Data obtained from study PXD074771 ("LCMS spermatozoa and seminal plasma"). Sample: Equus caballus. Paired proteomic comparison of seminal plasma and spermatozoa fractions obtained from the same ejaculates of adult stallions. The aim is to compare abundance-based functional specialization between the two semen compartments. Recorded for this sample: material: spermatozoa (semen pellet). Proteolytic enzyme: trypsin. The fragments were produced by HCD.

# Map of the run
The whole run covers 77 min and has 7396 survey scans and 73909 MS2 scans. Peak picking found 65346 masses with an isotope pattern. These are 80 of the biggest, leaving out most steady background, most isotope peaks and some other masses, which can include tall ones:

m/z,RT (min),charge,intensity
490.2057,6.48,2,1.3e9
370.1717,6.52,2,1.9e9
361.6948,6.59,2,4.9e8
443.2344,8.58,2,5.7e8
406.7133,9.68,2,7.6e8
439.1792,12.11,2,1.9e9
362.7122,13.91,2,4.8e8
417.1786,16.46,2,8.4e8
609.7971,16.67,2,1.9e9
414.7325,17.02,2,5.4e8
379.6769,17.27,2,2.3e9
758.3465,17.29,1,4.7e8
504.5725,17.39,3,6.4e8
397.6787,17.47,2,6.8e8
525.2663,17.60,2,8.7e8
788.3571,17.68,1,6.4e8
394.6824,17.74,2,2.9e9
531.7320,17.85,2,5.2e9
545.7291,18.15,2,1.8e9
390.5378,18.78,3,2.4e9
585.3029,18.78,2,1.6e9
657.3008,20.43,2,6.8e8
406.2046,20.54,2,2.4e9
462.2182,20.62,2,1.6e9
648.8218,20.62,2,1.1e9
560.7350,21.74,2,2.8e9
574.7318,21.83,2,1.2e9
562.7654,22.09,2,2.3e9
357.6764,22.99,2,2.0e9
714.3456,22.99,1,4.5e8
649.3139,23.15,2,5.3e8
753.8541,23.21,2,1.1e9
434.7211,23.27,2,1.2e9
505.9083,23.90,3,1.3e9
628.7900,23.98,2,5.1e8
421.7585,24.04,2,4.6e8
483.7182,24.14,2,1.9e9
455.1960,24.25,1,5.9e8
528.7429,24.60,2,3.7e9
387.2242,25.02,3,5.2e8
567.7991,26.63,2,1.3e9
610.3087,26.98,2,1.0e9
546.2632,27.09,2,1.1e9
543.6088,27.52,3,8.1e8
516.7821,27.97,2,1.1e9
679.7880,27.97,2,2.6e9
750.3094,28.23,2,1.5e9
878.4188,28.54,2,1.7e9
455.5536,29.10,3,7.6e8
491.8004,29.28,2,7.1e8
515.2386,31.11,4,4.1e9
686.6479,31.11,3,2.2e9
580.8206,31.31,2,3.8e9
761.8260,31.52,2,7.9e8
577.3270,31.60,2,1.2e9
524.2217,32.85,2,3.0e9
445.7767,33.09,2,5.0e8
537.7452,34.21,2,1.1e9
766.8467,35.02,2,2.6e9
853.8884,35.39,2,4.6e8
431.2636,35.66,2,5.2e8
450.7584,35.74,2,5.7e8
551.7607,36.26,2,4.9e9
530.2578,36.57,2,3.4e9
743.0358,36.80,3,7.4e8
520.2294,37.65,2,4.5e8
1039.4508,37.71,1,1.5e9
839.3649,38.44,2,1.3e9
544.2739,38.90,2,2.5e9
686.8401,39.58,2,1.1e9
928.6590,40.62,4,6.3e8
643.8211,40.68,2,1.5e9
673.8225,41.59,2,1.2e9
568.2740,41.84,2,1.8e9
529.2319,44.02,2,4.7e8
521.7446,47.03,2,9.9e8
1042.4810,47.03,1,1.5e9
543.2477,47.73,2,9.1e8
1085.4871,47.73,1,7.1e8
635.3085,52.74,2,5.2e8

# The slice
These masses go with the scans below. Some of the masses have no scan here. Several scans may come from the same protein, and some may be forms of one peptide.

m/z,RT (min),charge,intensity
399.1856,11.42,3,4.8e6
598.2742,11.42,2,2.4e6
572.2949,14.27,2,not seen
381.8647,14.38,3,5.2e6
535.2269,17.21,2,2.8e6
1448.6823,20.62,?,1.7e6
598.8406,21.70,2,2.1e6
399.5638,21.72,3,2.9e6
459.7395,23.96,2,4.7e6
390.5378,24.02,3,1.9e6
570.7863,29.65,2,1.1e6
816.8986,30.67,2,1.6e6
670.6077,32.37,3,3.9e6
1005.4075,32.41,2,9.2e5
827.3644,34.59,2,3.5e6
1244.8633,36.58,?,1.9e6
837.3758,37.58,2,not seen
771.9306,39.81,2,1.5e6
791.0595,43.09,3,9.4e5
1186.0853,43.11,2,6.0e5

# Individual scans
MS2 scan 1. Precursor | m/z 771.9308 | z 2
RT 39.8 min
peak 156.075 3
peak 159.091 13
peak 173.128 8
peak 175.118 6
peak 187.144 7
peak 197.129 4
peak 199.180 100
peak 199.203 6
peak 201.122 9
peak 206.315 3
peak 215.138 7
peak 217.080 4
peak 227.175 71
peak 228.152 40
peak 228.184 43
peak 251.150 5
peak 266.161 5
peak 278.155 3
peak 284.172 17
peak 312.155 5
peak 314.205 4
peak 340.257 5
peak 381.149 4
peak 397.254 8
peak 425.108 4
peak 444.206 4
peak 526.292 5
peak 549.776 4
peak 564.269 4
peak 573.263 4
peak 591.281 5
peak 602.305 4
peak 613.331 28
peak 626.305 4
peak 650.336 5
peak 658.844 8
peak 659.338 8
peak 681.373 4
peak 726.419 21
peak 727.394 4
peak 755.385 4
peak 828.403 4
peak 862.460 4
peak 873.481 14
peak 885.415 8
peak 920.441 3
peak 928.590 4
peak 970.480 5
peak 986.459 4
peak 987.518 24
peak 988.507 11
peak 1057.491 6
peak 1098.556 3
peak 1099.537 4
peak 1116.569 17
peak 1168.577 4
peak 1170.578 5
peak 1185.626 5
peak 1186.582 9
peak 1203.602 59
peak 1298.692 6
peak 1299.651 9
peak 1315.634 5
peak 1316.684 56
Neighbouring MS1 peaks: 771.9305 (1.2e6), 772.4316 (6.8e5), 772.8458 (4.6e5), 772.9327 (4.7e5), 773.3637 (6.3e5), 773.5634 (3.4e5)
Likeliest peptide: LILSENFLSELHK
Confidence in the match: 0.99
Source protein: LRRC37A/B like protein 1 C-terminal domain-containing protein (LOC100063851, A0A9L0T5T2)
Fragment ions: 173.128 int(LS-CO) | 199.180 a2 | 201.122 int(LS) | 217.080 int(SE) | 227.175 b2 | 251.150 int(LH) | 266.161 y2-H2O | 284.172 y2 | 314.205 int(ILS) | 340.257 b3 | 397.254 y3 | 444.206 int(LSEN) | 526.292 y4 | 549.776 y9-H2O++ | 602.305 y10++ | 613.331 y5 | 650.336 y11-NH3++ | 658.844 y11++ | 726.419 y6 | 873.481 y7 | 987.518 y8 | 1098.556 y9-H2O | 1099.537 y9-NH3 | 1116.569 y9 | 1186.582 y10-NH3 | 1203.602 y10 | 1299.651 y11-NH3 | 1316.684 y11

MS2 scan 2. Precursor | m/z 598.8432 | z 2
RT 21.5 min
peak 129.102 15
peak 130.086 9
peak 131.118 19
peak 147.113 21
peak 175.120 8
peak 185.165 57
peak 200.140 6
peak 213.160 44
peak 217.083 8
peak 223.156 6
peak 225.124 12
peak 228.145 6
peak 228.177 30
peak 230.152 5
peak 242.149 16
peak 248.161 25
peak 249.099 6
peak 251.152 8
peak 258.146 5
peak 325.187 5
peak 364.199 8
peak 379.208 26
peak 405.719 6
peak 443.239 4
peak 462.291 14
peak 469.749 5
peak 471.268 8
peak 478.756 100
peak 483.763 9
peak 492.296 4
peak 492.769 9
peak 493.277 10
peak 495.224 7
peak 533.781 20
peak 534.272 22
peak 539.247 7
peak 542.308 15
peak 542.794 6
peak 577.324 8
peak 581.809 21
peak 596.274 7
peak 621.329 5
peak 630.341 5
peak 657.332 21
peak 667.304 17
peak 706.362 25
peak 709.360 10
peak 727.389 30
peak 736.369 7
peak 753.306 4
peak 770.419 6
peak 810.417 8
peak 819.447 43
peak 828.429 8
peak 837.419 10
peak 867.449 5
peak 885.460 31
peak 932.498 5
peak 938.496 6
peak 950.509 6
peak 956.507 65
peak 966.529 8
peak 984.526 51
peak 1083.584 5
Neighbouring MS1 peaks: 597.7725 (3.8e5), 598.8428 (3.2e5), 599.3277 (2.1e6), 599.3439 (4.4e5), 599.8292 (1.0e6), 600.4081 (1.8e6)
Likeliest peptide: IVVGTPHQFAK
Confidence in the match: 0.99
Source protein: LRRC37A/B like protein 1 C-terminal domain-containing protein (LOC100063851, A0A9L0T5T2)
Fragment ions: 129.102 y1-H2O | 130.086 y1-NH3 | 147.113 y1 | 185.165 a2 | 200.140 y2-H2O | 213.160 b2 | 258.146 int(VGT) | 364.199 y6++ | 405.719 y7-H2O++ | 443.239 y8++ | 483.763 y9-H2O++ | 492.769 y9++ | 493.277 y4 | 533.781 y10-NH3++ | 542.308 y10++ | 630.341 y5 | 727.389 y6 | 810.417 y7-H2O | 828.429 y7 | 867.449 y8-H2O | 885.460 y8 | 966.529 y9-H2O | 984.526 y9 | 1083.584 y10
Likely interfering peptide: LQHLEDTLTK, charge 2, m/z 599.33; its peaks: 242.149 b2 | 248.161 y2 | 379.208 b3 | 462.291 y4 | 492.296 b4 | 577.324 y5 | 706.362 y6 | 736.369 b6 | 819.447 y7 | 956.507 y8

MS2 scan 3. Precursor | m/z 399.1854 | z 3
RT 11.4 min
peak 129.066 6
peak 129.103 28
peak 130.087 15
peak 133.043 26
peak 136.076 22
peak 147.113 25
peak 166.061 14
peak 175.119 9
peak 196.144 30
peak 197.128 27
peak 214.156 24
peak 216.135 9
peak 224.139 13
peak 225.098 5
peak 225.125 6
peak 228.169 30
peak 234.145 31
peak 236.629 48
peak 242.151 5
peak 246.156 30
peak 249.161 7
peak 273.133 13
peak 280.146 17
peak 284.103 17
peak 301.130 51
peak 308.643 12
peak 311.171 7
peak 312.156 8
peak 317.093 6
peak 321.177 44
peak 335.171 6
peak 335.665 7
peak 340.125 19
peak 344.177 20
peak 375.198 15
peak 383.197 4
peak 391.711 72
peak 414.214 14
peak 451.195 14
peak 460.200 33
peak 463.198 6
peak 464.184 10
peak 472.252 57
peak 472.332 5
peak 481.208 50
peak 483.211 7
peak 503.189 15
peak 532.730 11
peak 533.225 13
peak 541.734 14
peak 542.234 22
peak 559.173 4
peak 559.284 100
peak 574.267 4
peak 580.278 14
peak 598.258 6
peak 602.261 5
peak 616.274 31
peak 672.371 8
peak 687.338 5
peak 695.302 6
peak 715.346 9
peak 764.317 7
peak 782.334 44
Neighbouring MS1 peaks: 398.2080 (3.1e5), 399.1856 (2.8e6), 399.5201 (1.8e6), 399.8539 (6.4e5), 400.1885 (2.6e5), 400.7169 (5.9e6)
Likeliest peptide: LYHSDVC[Carbamidomethyl]SSK
Confidence in the match: 0.99
Source protein: Transmembrane protease serine 2 (TMPRSS2, A0A3Q2KVY5)
Fragment ions: 129.103 y1-H2O | 130.087 y1-NH3 | 133.043 Imm-C(cam) | 136.076 Imm-Y | 147.113 y1 | 216.135 y2-H2O | 234.145 y2 | 249.161 a2 | 308.643 b5++ | 321.177 y3 | 340.125 int(HSD) | 414.214 b3 | 451.195 y8-H2O++ | 460.200 y8++ | 463.198 y4-H2O | 464.184 y4-NH3 | 481.208 y4 | 503.189 int(YHSD) | 532.730 y9-H2O++ | 533.225 y9-NH3++ | 541.734 y9++ | 580.278 y5 | 598.258 b5-H2O | 616.274 b5 | 695.302 y6 | 715.346 b6 | 764.317 y7-H2O | 782.334 y7

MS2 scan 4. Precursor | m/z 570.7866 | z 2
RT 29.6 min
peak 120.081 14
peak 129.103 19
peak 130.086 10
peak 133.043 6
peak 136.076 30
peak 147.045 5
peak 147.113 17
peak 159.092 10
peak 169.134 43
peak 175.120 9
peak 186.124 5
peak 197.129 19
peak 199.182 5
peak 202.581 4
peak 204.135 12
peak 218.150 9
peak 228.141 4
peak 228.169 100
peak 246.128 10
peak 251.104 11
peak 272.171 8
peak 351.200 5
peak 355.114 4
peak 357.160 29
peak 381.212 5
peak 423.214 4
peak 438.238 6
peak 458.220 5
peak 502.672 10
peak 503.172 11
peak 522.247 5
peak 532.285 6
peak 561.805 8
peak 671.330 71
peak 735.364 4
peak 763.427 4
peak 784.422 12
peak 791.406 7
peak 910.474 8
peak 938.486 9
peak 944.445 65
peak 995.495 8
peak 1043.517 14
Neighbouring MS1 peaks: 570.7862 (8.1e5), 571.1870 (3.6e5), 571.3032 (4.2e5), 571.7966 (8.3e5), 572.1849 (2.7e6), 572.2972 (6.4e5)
Likeliest peptide: PVC[Carbamidomethyl]LPNPGMR
Confidence in the match: 0.99
Source protein: Transmembrane protease serine 2 (TMPRSS2, A0A3Q2KVY5)
Fragment ions: 133.043 Imm-C(cam) | 169.134 a2 | 175.120 y1 | 197.129 b2 | 357.160 b3 | 671.330 y6 | 784.422 y7 | 944.445 y8 | 1043.517 y9

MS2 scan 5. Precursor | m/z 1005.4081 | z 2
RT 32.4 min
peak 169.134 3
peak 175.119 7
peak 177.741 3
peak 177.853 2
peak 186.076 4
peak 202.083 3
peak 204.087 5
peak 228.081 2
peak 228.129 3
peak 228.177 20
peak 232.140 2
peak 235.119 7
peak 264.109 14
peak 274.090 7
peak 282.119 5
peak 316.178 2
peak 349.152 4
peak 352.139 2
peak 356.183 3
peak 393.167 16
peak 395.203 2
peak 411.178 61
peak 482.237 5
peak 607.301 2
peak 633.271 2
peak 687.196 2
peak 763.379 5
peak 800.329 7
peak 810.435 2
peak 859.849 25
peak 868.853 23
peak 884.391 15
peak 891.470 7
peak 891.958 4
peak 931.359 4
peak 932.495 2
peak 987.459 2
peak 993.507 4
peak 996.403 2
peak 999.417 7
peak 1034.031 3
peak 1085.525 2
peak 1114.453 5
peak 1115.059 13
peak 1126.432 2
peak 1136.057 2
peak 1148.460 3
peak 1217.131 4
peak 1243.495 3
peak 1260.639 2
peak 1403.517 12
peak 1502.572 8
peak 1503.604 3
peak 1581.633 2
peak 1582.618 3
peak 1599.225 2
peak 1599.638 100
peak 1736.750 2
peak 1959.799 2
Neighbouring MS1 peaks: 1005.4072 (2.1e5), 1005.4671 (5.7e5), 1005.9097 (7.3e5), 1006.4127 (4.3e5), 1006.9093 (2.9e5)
Likeliest peptide: SWHPVC[Carbamidomethyl]EDDWSESYGR
Confidence in the match: 0.99
Source protein: Transmembrane protease serine 2 (TMPRSS2, A0A3Q2KVY5)
Fragment ions: 175.119 y1 | 232.140 y2 | 235.119 int(HP) | 393.167 b3-H2O | 395.203 y3 | 411.178 b3 | 482.237 y4 | 607.301 b5 | 800.329 y13++ | 859.849 y14-H2O++ | 868.853 y14++ | 884.391 y7 | 996.403 p-H2O++ | 999.417 y8 | 1114.453 y9 | 1126.432 b9 | 1243.495 y10 | 1403.517 y11 | 1502.572 y12 | 1581.633 y13-H2O | 1582.618 y13-NH3 | 1599.638 y13

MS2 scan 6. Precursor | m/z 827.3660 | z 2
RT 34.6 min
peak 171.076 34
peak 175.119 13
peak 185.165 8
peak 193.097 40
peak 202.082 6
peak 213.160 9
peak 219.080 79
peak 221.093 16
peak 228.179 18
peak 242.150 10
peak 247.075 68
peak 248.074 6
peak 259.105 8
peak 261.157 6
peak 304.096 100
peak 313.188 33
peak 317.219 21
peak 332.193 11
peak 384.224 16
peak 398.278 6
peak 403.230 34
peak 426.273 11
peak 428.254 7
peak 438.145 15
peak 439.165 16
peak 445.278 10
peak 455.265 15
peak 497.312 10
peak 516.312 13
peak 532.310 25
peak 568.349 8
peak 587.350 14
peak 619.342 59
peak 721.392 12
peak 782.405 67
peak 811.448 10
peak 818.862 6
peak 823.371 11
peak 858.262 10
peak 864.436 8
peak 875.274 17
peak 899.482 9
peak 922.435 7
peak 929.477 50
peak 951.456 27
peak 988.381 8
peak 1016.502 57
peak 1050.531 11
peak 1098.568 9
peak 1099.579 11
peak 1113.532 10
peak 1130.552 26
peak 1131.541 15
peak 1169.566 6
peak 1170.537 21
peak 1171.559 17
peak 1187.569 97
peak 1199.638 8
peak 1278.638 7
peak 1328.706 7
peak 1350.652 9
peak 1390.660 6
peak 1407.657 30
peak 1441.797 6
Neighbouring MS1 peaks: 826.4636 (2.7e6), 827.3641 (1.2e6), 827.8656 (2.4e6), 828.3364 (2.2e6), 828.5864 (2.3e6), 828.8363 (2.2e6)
Likeliest peptide: DMGYGNSFYSSQGIK
Confidence in the match: 0.99
Source protein: Transmembrane protease serine 2 (TMPRSS2, A0A3Q2KVY5)
Fragment ions: 193.097 int(GY-CO) | 202.082 int(NS) | 219.080 a2 | 221.093 int(GY) | 247.075 b2 | 259.105 int(GNS) | 304.096 b3 | 317.219 y3 | 428.254 y4-NH3 | 445.278 y4 | 532.310 y5 | 619.342 y6 | 782.405 y7 | 929.477 y8 | 1016.502 y9 | 1113.532 y10-NH3 | 1130.552 y10 | 1169.566 y11-H2O | 1170.537 y11-NH3 | 1187.569 y11 | 1407.657 y13
Likely interfering peptide: C[Carbamidomethyl]PGNC[Carbamidomethyl]DNGLC[Carbamidomethyl]TNSC[Carbamidomethyl]EYEDLVSNC[Carbamidomethyl]DSLKK, charge 4, m/z 828.09; its peaks: 875.274 b8 | 951.456 y8 | 1050.531 y9 | 1278.638 y11

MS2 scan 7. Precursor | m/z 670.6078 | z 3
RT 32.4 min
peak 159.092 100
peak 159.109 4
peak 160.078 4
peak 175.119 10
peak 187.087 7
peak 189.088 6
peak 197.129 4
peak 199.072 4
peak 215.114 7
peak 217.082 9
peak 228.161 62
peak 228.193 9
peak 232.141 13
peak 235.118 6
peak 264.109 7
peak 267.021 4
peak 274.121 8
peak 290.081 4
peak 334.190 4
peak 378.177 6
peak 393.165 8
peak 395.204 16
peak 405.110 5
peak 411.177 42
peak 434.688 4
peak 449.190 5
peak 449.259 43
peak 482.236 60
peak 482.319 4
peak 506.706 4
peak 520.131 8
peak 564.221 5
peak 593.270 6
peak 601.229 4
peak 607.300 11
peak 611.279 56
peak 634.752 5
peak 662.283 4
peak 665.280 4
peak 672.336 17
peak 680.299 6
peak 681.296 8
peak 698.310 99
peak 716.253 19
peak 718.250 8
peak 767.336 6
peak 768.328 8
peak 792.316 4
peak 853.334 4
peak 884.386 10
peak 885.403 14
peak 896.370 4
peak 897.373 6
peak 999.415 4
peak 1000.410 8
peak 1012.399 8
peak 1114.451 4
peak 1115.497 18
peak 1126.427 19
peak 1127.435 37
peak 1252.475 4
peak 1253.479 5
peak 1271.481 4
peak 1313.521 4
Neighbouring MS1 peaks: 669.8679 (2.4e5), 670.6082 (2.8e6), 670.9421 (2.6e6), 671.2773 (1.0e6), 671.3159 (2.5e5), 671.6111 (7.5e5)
The same neutral mass as scan 5, in a different charge state and at about the same time. Shared peaks include that scan's b9, y1, y2, y3, y4, y7, y8 and y9.
Likeliest peptide: SWHPVC[Carbamidomethyl]EDDWSESYGR
Confidence in the match: 0.99
Source protein: Transmembrane protease serine 2 (TMPRSS2, A0A3Q2KVY5)
Fragment ions: 159.092 Imm-W | 175.119 y1 | 189.088 int(SE-CO) | 197.129 int(PV) | 199.072 int(SE-H2O) | 215.114 y2-NH3 | 217.082 int(SE) | 232.141 y2 | 235.118 int(HP) | 274.121 b2 | 290.081 int(C[Carbamidomethyl]E) | 334.190 int(HPV) | 378.177 y3-NH3 | 393.165 b3-H2O | 395.204 y3 | 405.110 int(C[Carbamidomethyl]ED) | 411.177 b3 | 482.236 y4 | 520.131 int(C[Carbamidomethyl]EDD) | 593.270 y5-H2O | 601.229 int(PVC[Carbamidomethyl]ED) | 607.300 b5 | 611.279 y5 | 680.299 y6-H2O | 698.310 y6 | 716.253 int(PVC[Carbamidomethyl]EDD) | 767.336 b6 | 884.386 y7 | 896.370 b7 | 999.415 y8 | 1114.451 y9 | 1126.427 b9

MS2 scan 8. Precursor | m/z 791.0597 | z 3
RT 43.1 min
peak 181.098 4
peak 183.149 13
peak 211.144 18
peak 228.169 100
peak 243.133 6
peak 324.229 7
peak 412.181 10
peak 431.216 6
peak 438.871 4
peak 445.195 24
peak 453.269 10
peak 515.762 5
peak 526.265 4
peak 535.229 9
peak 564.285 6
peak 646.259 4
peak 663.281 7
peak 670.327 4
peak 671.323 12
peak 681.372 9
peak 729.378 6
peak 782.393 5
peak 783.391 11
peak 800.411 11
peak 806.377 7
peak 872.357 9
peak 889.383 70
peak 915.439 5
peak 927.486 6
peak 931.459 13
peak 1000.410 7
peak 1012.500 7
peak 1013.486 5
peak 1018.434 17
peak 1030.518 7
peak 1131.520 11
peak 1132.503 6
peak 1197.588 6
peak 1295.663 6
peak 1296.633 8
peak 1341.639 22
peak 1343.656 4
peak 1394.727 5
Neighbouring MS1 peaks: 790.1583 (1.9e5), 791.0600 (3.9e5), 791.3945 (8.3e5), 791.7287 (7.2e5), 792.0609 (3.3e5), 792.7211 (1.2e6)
Likeliest peptide: TSELLNAAMVPLIEPEQC[Carbamidomethyl]NNK
Confidence in the match: 0.99
Source protein: Transmembrane protease serine 2 (TMPRSS2, A0A3Q2KVY5)
Fragment ions: 183.149 int(PL-CO) | 211.144 int(PL) | 243.133 int(EL) | 324.229 int(PLI) | 431.216 b4 | 445.195 y7++ | 453.269 int(PLIE) | 535.229 y4 | 646.259 y5-NH3 | 663.281 y5 | 671.323 y11++ | 729.378 b7 | 782.393 b8-H2O | 783.391 b8-NH3 | 800.411 b8 | 872.357 y7-NH3 | 889.383 y7 | 931.459 b9 | 1000.410 y8-H2O | 1012.500 b10-H2O | 1013.486 b10-NH3 | 1018.434 y8 | 1030.518 b10 | 1131.520 y9 | 1341.639 y11

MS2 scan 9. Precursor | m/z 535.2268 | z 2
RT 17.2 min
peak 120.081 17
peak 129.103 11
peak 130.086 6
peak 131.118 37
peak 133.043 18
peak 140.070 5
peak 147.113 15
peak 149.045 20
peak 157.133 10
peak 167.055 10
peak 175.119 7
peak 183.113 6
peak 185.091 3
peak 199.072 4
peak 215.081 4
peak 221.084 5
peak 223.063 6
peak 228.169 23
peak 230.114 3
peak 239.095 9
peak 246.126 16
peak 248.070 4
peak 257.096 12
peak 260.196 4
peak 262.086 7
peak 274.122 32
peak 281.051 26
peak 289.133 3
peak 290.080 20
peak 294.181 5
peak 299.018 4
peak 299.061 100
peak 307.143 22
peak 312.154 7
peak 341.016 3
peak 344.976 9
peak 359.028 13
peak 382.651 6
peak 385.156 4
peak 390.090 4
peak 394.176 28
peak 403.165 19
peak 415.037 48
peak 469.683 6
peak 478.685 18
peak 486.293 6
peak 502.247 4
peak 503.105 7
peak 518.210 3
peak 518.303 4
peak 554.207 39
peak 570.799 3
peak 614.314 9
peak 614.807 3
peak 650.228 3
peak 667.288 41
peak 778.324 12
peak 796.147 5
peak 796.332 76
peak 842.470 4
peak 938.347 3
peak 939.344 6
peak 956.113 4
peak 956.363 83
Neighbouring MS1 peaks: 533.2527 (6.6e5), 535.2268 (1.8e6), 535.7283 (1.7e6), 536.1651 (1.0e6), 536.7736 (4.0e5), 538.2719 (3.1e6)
Likeliest peptide: IC[Carbamidomethyl]ELC[Carbamidomethyl]SC[Carbamidomethyl]K
Confidence in the match: 0.99
Source protein: LRRC37A/B like protein 1 C-terminal domain-containing protein (LOC100063851, A0A9L0T5T2)
Fragment ions: 129.103 y1-H2O | 130.086 y1-NH3 | 133.043 Imm-C(cam) | 147.113 y1 | 246.126 a2 | 248.070 int(C[Carbamidomethyl]S) | 262.086 int(C[Carbamidomethyl]E-CO) | 274.122 b2 | 289.133 y2-H2O | 290.080 int(C[Carbamidomethyl]E) | 307.143 y2 | 385.156 b3-H2O | 394.176 y3 | 403.165 b3 | 469.683 y7-H2O++ | 478.685 y7++ | 554.207 y4 | 667.288 y5 | 778.324 y6-H2O | 796.332 y6 | 938.347 y7-H2O | 939.344 y7-NH3 | 956.363 y7

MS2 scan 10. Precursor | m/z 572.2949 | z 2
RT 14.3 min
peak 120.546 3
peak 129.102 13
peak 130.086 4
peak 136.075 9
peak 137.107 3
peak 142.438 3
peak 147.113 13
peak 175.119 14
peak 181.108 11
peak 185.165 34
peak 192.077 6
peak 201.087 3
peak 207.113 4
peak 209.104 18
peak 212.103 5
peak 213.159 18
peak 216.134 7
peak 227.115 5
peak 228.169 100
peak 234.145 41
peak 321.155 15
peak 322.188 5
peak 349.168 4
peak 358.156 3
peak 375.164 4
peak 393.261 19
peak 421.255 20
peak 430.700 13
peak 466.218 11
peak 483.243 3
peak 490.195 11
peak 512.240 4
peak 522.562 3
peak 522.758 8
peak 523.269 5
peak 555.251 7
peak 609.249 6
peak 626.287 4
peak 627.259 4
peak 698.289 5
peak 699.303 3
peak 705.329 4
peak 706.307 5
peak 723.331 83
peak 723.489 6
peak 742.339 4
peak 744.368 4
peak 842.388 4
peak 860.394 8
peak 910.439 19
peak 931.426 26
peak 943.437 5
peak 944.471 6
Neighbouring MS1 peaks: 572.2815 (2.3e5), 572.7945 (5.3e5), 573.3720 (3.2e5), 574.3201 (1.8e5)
Likeliest peptide: VIAHPNYDSK
Confidence in the match: 0.99
Source protein: Transmembrane protease serine 2 (TMPRSS2, A0A3Q2KVY5)
Fragment ions: 129.102 y1-H2O | 130.086 y1-NH3 | 136.075 Imm-Y | 147.113 y1 | 181.108 int(AH-CO) | 185.165 a2 | 209.104 int(AH) | 212.103 int(PN) | 213.159 b2 | 216.134 y2-H2O | 234.145 y2 | 322.188 int(IAH) | 349.168 y3 | 375.164 int(PNY) | 393.261 a4 | 421.255 b4 | 430.700 y7++ | 466.218 y8++ | 490.195 int(PNYD) | 512.240 y4 | 522.758 y9++ | 609.249 y5-NH3 | 706.307 y6-NH3 | 723.331 y6 | 842.388 y7-H2O | 860.394 y7 | 910.439 b8 | 931.426 y8

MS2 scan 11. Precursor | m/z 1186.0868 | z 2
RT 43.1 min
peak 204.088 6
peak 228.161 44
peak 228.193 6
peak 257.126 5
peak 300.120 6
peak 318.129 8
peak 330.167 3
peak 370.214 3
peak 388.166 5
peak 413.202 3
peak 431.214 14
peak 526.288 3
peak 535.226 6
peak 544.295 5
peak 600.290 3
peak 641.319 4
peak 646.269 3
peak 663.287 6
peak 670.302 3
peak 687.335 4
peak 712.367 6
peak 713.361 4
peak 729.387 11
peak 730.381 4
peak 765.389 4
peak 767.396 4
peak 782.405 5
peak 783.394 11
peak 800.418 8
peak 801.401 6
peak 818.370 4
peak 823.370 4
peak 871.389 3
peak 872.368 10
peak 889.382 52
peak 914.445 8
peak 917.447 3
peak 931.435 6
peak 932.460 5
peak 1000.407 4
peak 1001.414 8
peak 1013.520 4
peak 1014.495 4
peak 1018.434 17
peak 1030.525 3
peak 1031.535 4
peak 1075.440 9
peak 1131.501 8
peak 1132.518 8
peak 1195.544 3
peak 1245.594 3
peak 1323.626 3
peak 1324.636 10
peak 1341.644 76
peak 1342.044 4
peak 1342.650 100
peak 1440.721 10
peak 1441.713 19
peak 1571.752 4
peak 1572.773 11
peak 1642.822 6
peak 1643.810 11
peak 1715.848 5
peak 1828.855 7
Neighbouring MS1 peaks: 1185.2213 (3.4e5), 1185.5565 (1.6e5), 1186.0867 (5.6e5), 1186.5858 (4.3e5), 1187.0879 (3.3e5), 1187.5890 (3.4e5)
The same neutral mass as scan 8, in a different charge state and at about the same time. The peaks in common include that scan's b8, b10, y4, y5, y7, y8, y9 and y11.
Likeliest peptide: TSELLNAAMVPLIEPEQC[Carbamidomethyl]NNK
Confidence in the match: 0.99
Source protein: Transmembrane protease serine 2 (TMPRSS2, A0A3Q2KVY5)
Fragment ions: 257.126 int(NAA) | 300.120 b3-H2O | 318.129 b3 | 330.167 int(SEL) | 388.166 int(NAAM) | 413.202 b4-H2O | 431.214 b4 | 526.288 b5-H2O | 535.226 y4 | 544.295 b5 | 641.319 b6-NH3 | 646.269 y5-NH3 | 663.287 y5 | 729.387 b7 | 782.405 b8-H2O | 783.394 b8-NH3 | 800.418 b8 | 871.389 y7-H2O | 872.368 y7-NH3 | 889.382 y7 | 914.445 y16++ | 1000.407 y8-H2O | 1001.414 y8-NH3 | 1018.434 y8 | 1030.525 b10 | 1031.535 b10 isotope | 1131.501 y9 | 1323.626 y11-H2O | 1324.636 y11-NH3 | 1341.644 y11 | 1342.650 y11 isotope | 1440.721 y12 | 1571.752 y13 | 1642.822 y14

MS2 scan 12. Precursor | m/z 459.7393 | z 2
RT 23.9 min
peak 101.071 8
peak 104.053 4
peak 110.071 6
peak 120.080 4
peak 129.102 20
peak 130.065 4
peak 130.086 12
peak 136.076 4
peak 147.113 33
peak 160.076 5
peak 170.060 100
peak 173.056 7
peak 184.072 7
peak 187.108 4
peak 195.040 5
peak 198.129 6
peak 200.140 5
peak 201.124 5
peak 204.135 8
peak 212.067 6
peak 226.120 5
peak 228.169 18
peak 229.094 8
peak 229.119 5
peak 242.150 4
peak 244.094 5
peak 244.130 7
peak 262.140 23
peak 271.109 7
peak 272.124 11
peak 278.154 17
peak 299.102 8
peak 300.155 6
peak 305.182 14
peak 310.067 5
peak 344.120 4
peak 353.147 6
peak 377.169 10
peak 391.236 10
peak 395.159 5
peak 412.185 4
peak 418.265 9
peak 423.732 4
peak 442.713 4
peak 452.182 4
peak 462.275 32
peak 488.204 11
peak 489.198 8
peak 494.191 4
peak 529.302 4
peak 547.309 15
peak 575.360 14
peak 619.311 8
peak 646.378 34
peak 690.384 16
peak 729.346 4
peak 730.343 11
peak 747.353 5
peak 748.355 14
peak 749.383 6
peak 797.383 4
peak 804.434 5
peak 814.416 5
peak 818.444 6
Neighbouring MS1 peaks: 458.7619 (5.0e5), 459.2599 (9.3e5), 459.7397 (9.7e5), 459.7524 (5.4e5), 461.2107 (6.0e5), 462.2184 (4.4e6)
Likeliest peptide: NNDIALMK
Confidence in the match: 0.99
Source protein: Transmembrane protease serine 2 (TMPRSS2, A0A3Q2KVY5)
Fragment ions: 104.053 Imm-M | 129.102 y1-H2O | 130.086 y1-NH3 | 147.113 y1 | 212.067 b2-NH3 | 229.094 b2 | 278.154 y2 | 300.155 int(DIA) | 344.120 b3 | 391.236 y3 | 462.275 y4 | 575.360 y5 | 690.384 y6 | 804.434 y7
Likely interfering peptide: DGVVEITGK, charge 2, m/z 459.25; its peaks: 173.056 b2 | 204.135 y2 | 272.124 b3 | 305.182 y3 | 418.265 y4 | 547.309 y5 | 646.378 y6

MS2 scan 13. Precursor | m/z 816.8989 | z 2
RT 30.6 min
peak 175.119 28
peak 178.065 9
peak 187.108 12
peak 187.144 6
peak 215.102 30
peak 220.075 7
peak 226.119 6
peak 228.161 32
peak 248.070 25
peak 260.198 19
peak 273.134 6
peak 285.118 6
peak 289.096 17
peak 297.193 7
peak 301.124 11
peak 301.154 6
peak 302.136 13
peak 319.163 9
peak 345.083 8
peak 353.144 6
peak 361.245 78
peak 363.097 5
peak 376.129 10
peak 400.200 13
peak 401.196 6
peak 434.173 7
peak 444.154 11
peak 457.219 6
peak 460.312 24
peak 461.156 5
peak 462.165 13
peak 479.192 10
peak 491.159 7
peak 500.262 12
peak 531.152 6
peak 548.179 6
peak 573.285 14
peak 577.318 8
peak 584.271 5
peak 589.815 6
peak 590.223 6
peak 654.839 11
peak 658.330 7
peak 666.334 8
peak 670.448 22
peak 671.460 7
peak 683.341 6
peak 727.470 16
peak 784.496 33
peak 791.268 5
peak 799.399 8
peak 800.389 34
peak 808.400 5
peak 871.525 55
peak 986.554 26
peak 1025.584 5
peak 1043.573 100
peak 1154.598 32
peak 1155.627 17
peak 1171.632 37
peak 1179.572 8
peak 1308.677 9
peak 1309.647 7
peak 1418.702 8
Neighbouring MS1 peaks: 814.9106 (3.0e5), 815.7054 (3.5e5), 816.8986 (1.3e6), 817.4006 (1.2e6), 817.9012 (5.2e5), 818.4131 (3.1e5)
Likeliest peptide: VDSC[Carbamidomethyl]QGDSGGPLVTLK
Confidence in the match: 0.99
Source protein: Transmembrane protease serine 2 (TMPRSS2, A0A3Q2KVY5)
Fragment ions: 187.108 a2 | 215.102 b2 | 220.075 int(SC[Carbamidomethyl]-CO) | 248.070 int(SC[Carbamidomethyl]) | 260.198 y2 | 289.096 int(C[Carbamidomethyl]Q) | 302.136 b3 | 361.245 y3 | 363.097 int(DSC[Carbamidomethyl]) | 376.129 int(SC[Carbamidomethyl]Q) | 434.173 a4 | 444.154 b4-H2O | 460.312 y4 | 462.165 b4 | 491.159 int(DSC[Carbamidomethyl]Q) | 577.318 y12-H2O++ | 590.223 b5 | 666.334 y13++ | 670.448 y6 | 727.470 y7 | 784.496 y8 | 871.525 y9 | 986.554 y10 | 1043.573 y11 | 1154.598 y12-NH3 | 1171.632 y12 | 1418.702 y14

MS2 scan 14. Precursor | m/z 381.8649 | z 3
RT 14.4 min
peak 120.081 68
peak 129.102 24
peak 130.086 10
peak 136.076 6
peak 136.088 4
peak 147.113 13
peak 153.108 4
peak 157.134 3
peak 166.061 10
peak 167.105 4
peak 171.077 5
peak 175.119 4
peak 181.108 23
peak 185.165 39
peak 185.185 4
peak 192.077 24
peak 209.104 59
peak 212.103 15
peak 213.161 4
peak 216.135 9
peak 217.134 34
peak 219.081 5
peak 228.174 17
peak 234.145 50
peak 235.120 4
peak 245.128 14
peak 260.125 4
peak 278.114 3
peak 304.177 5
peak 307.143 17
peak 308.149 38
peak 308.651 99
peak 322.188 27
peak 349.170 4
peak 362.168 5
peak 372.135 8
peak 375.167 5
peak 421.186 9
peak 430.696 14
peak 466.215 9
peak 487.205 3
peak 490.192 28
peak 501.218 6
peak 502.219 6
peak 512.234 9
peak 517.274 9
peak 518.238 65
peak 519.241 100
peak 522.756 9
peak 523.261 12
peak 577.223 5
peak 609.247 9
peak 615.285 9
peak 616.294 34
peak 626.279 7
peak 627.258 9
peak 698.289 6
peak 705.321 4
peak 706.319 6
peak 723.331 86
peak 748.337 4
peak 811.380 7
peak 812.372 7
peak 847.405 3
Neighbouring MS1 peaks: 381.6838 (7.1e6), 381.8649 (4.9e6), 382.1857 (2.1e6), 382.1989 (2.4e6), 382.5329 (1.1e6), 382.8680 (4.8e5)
Same neutral mass as scan 10, at another charge and at about the same time. The peaks in common include scan 10's y1, y2, y3, y4, y6, y7++, y8++ and y9++.
Likeliest peptide: VIAHPNYDSK
Confidence in the match: 0.99
Source protein: Transmembrane protease serine 2 (TMPRSS2, A0A3Q2KVY5)
Fragment ions: 129.102 y1-H2O | 130.086 y1-NH3 | 136.076 Imm-Y | 147.113 y1 | 185.165 a2 | 213.161 b2 | 216.135 y2-H2O | 234.145 y2 | 322.188 int(IAH) | 349.170 y3 | 362.168 y6++ | 375.167 int(PNY) | 430.696 y7++ | 466.215 y8++ | 490.192 int(PNYD) | 512.234 y4 | 522.756 y9++ | 523.261 y9++ isotope | 577.223 int(PNYDS) | 609.247 y5-NH3 | 626.279 y5 | 705.321 y6-H2O | 723.331 y6

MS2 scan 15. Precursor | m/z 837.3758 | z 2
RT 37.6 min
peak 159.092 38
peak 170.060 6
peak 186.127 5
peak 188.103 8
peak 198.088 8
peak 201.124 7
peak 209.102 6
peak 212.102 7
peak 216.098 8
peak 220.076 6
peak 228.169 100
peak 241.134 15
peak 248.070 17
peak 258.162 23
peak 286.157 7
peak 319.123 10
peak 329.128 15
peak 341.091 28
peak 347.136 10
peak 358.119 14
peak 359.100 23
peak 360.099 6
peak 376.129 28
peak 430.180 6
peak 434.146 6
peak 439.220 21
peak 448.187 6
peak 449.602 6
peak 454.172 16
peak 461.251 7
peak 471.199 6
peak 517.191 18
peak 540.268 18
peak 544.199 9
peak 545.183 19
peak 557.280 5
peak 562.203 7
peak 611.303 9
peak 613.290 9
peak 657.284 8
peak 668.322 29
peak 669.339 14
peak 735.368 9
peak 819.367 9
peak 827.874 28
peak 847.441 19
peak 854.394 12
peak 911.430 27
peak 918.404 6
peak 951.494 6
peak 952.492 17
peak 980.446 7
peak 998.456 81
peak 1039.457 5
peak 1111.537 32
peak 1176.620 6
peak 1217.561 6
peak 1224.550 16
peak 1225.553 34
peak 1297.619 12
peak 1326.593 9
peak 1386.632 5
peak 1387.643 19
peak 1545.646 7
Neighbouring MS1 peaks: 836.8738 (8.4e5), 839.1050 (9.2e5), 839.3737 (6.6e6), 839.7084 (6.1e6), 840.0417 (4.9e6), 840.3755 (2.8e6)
Likeliest peptide: QSC[Carbamidomethyl]WISGWGATYEK selected as M+1
Confidence in the match: 0.99
Source protein: Transmembrane protease serine 2 (TMPRSS2, A0A3Q2KVY5)
Fragment ions: 159.092 Imm-W | 188.103 a2 | 198.088 b2-H2O | 201.124 int(IS) | 216.098 b2 | 220.076 int(SC[Carbamidomethyl]-CO) | 248.070 int(SC[Carbamidomethyl]) | 358.119 b3-H2O | 359.100 b3-NH3 | 376.129 b3 | 434.146 int(SC[Carbamidomethyl]W) | 439.220 y3 | 540.268 y4 | 544.199 b4-H2O | 545.183 b4-NH3 | 562.203 b4 | 611.303 y5 | 657.284 b5-H2O | 668.322 y6 | 827.874 p-H2O++ | 854.394 y7 | 911.430 y8 | 980.446 y9-H2O | 998.456 y9 | 1111.537 y10 | 1297.619 y11

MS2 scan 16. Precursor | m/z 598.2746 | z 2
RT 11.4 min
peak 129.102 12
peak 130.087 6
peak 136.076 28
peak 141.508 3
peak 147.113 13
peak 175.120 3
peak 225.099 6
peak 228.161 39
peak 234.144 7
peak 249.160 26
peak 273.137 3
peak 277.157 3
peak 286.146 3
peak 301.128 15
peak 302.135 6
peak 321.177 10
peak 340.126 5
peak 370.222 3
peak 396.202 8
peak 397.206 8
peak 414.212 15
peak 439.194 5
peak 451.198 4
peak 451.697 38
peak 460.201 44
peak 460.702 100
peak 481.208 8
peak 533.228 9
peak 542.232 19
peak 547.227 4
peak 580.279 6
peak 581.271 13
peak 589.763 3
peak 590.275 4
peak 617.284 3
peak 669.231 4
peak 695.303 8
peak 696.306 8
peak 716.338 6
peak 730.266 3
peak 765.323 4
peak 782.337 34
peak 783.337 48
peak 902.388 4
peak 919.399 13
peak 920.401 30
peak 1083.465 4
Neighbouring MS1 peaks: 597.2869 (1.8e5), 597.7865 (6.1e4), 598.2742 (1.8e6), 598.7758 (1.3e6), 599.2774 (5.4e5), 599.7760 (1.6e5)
The same neutral mass as scan 3, at another charge and at about the same time. Shared peaks include scan 3's y1, y2, y3, y4, y5, y6, y7 and y8++.
Likeliest peptide: LYHSDVC[Carbamidomethyl]SSK
Confidence in the match: 0.99
Source protein: Transmembrane protease serine 2 (TMPRSS2, A0A3Q2KVY5)
Fragment ions: 129.102 y1-H2O | 130.087 y1-NH3 | 136.076 Imm-Y | 147.113 y1 | 234.144 y2 | 249.160 a2 | 277.157 b2 | 302.135 int(SDV) | 321.177 y3 | 340.126 int(HSD) | 396.202 b3-H2O | 414.212 b3 | 439.194 int(HSDV) | 451.198 y8-H2O++ | 460.201 y8++ | 481.208 y4 | 533.228 y9-NH3++ | 580.279 y5 | 589.763 p-NH3++ | 695.303 y6 | 765.323 y7-NH3 | 782.337 y7 | 919.399 y8

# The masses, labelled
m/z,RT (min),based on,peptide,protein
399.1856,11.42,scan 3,LYHSDVC[Carbamidomethyl]SSK,TMPRSS2
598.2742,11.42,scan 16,LYHSDVC[Carbamidomethyl]SSK,TMPRSS2
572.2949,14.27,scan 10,VIAHPNYDSK,TMPRSS2
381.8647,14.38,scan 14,VIAHPNYDSK,TMPRSS2
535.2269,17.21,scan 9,IC[Carbamidomethyl]ELC[Carbamidomethyl]SC[Carbamidomethyl]K,LRRC37A/B like protein 1 C-terminal domain-containing protein (A0A9L0T5T2)
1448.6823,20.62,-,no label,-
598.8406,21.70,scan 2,IVVGTPHQFAK,LRRC37A/B like protein 1 C-terminal domain-containing protein (A0A9L0T5T2)
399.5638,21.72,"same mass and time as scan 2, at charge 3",IVVGTPHQFAK,LRRC37A/B like protein 1 C-terminal domain-containing protein (A0A9L0T5T2)
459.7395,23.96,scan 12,NNDIALMK,TMPRSS2
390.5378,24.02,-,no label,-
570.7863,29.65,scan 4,PVC[Carbamidomethyl]LPNPGMR,TMPRSS2
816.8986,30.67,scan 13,VDSC[Carbamidomethyl]QGDSGGPLVTLK,TMPRSS2
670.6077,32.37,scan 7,SWHPVC[Carbamidomethyl]EDDWSESYGR,TMPRSS2
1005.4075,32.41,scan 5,SWHPVC[Carbamidomethyl]EDDWSESYGR,TMPRSS2
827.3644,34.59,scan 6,DMGYGNSFYSSQGIK,TMPRSS2
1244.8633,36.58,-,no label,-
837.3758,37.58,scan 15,QSC[Carbamidomethyl]WISGWGATYEK selected as M+1,TMPRSS2
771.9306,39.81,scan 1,LILSENFLSELHK,LRRC37A/B like protein 1 C-terminal domain-containing protein (A0A9L0T5T2)
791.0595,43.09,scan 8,TSELLNAAMVPLIEPEQC[Carbamidomethyl]NNK,TMPRSS2
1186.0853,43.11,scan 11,TSELLNAAMVPLIEPEQC[Carbamidomethyl]NNK,TMPRSS2

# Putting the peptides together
- Scans 1, 2 and 9: 3 peptides of LRRC37A/B like protein 1 C-terminal domain-containing protein (LOC100063851, A0A9L0T5T2). These scans cover residues 242-252, 1082-1089 and 1146-1158 of its 2060 residues.
- Scans 3, 4, 5, 6, 7, 8, 10, 11, 12, 13, 14, 15 and 16: 9 peptides of Transmembrane protease serine 2 (TMPRSS2, A0A3Q2KVY5). These scans cover residues 127-142, 147-161, 185-194, 289-298, 301-308, 321-330, 335-348, 351-371 and 392-407 of its 450 residues.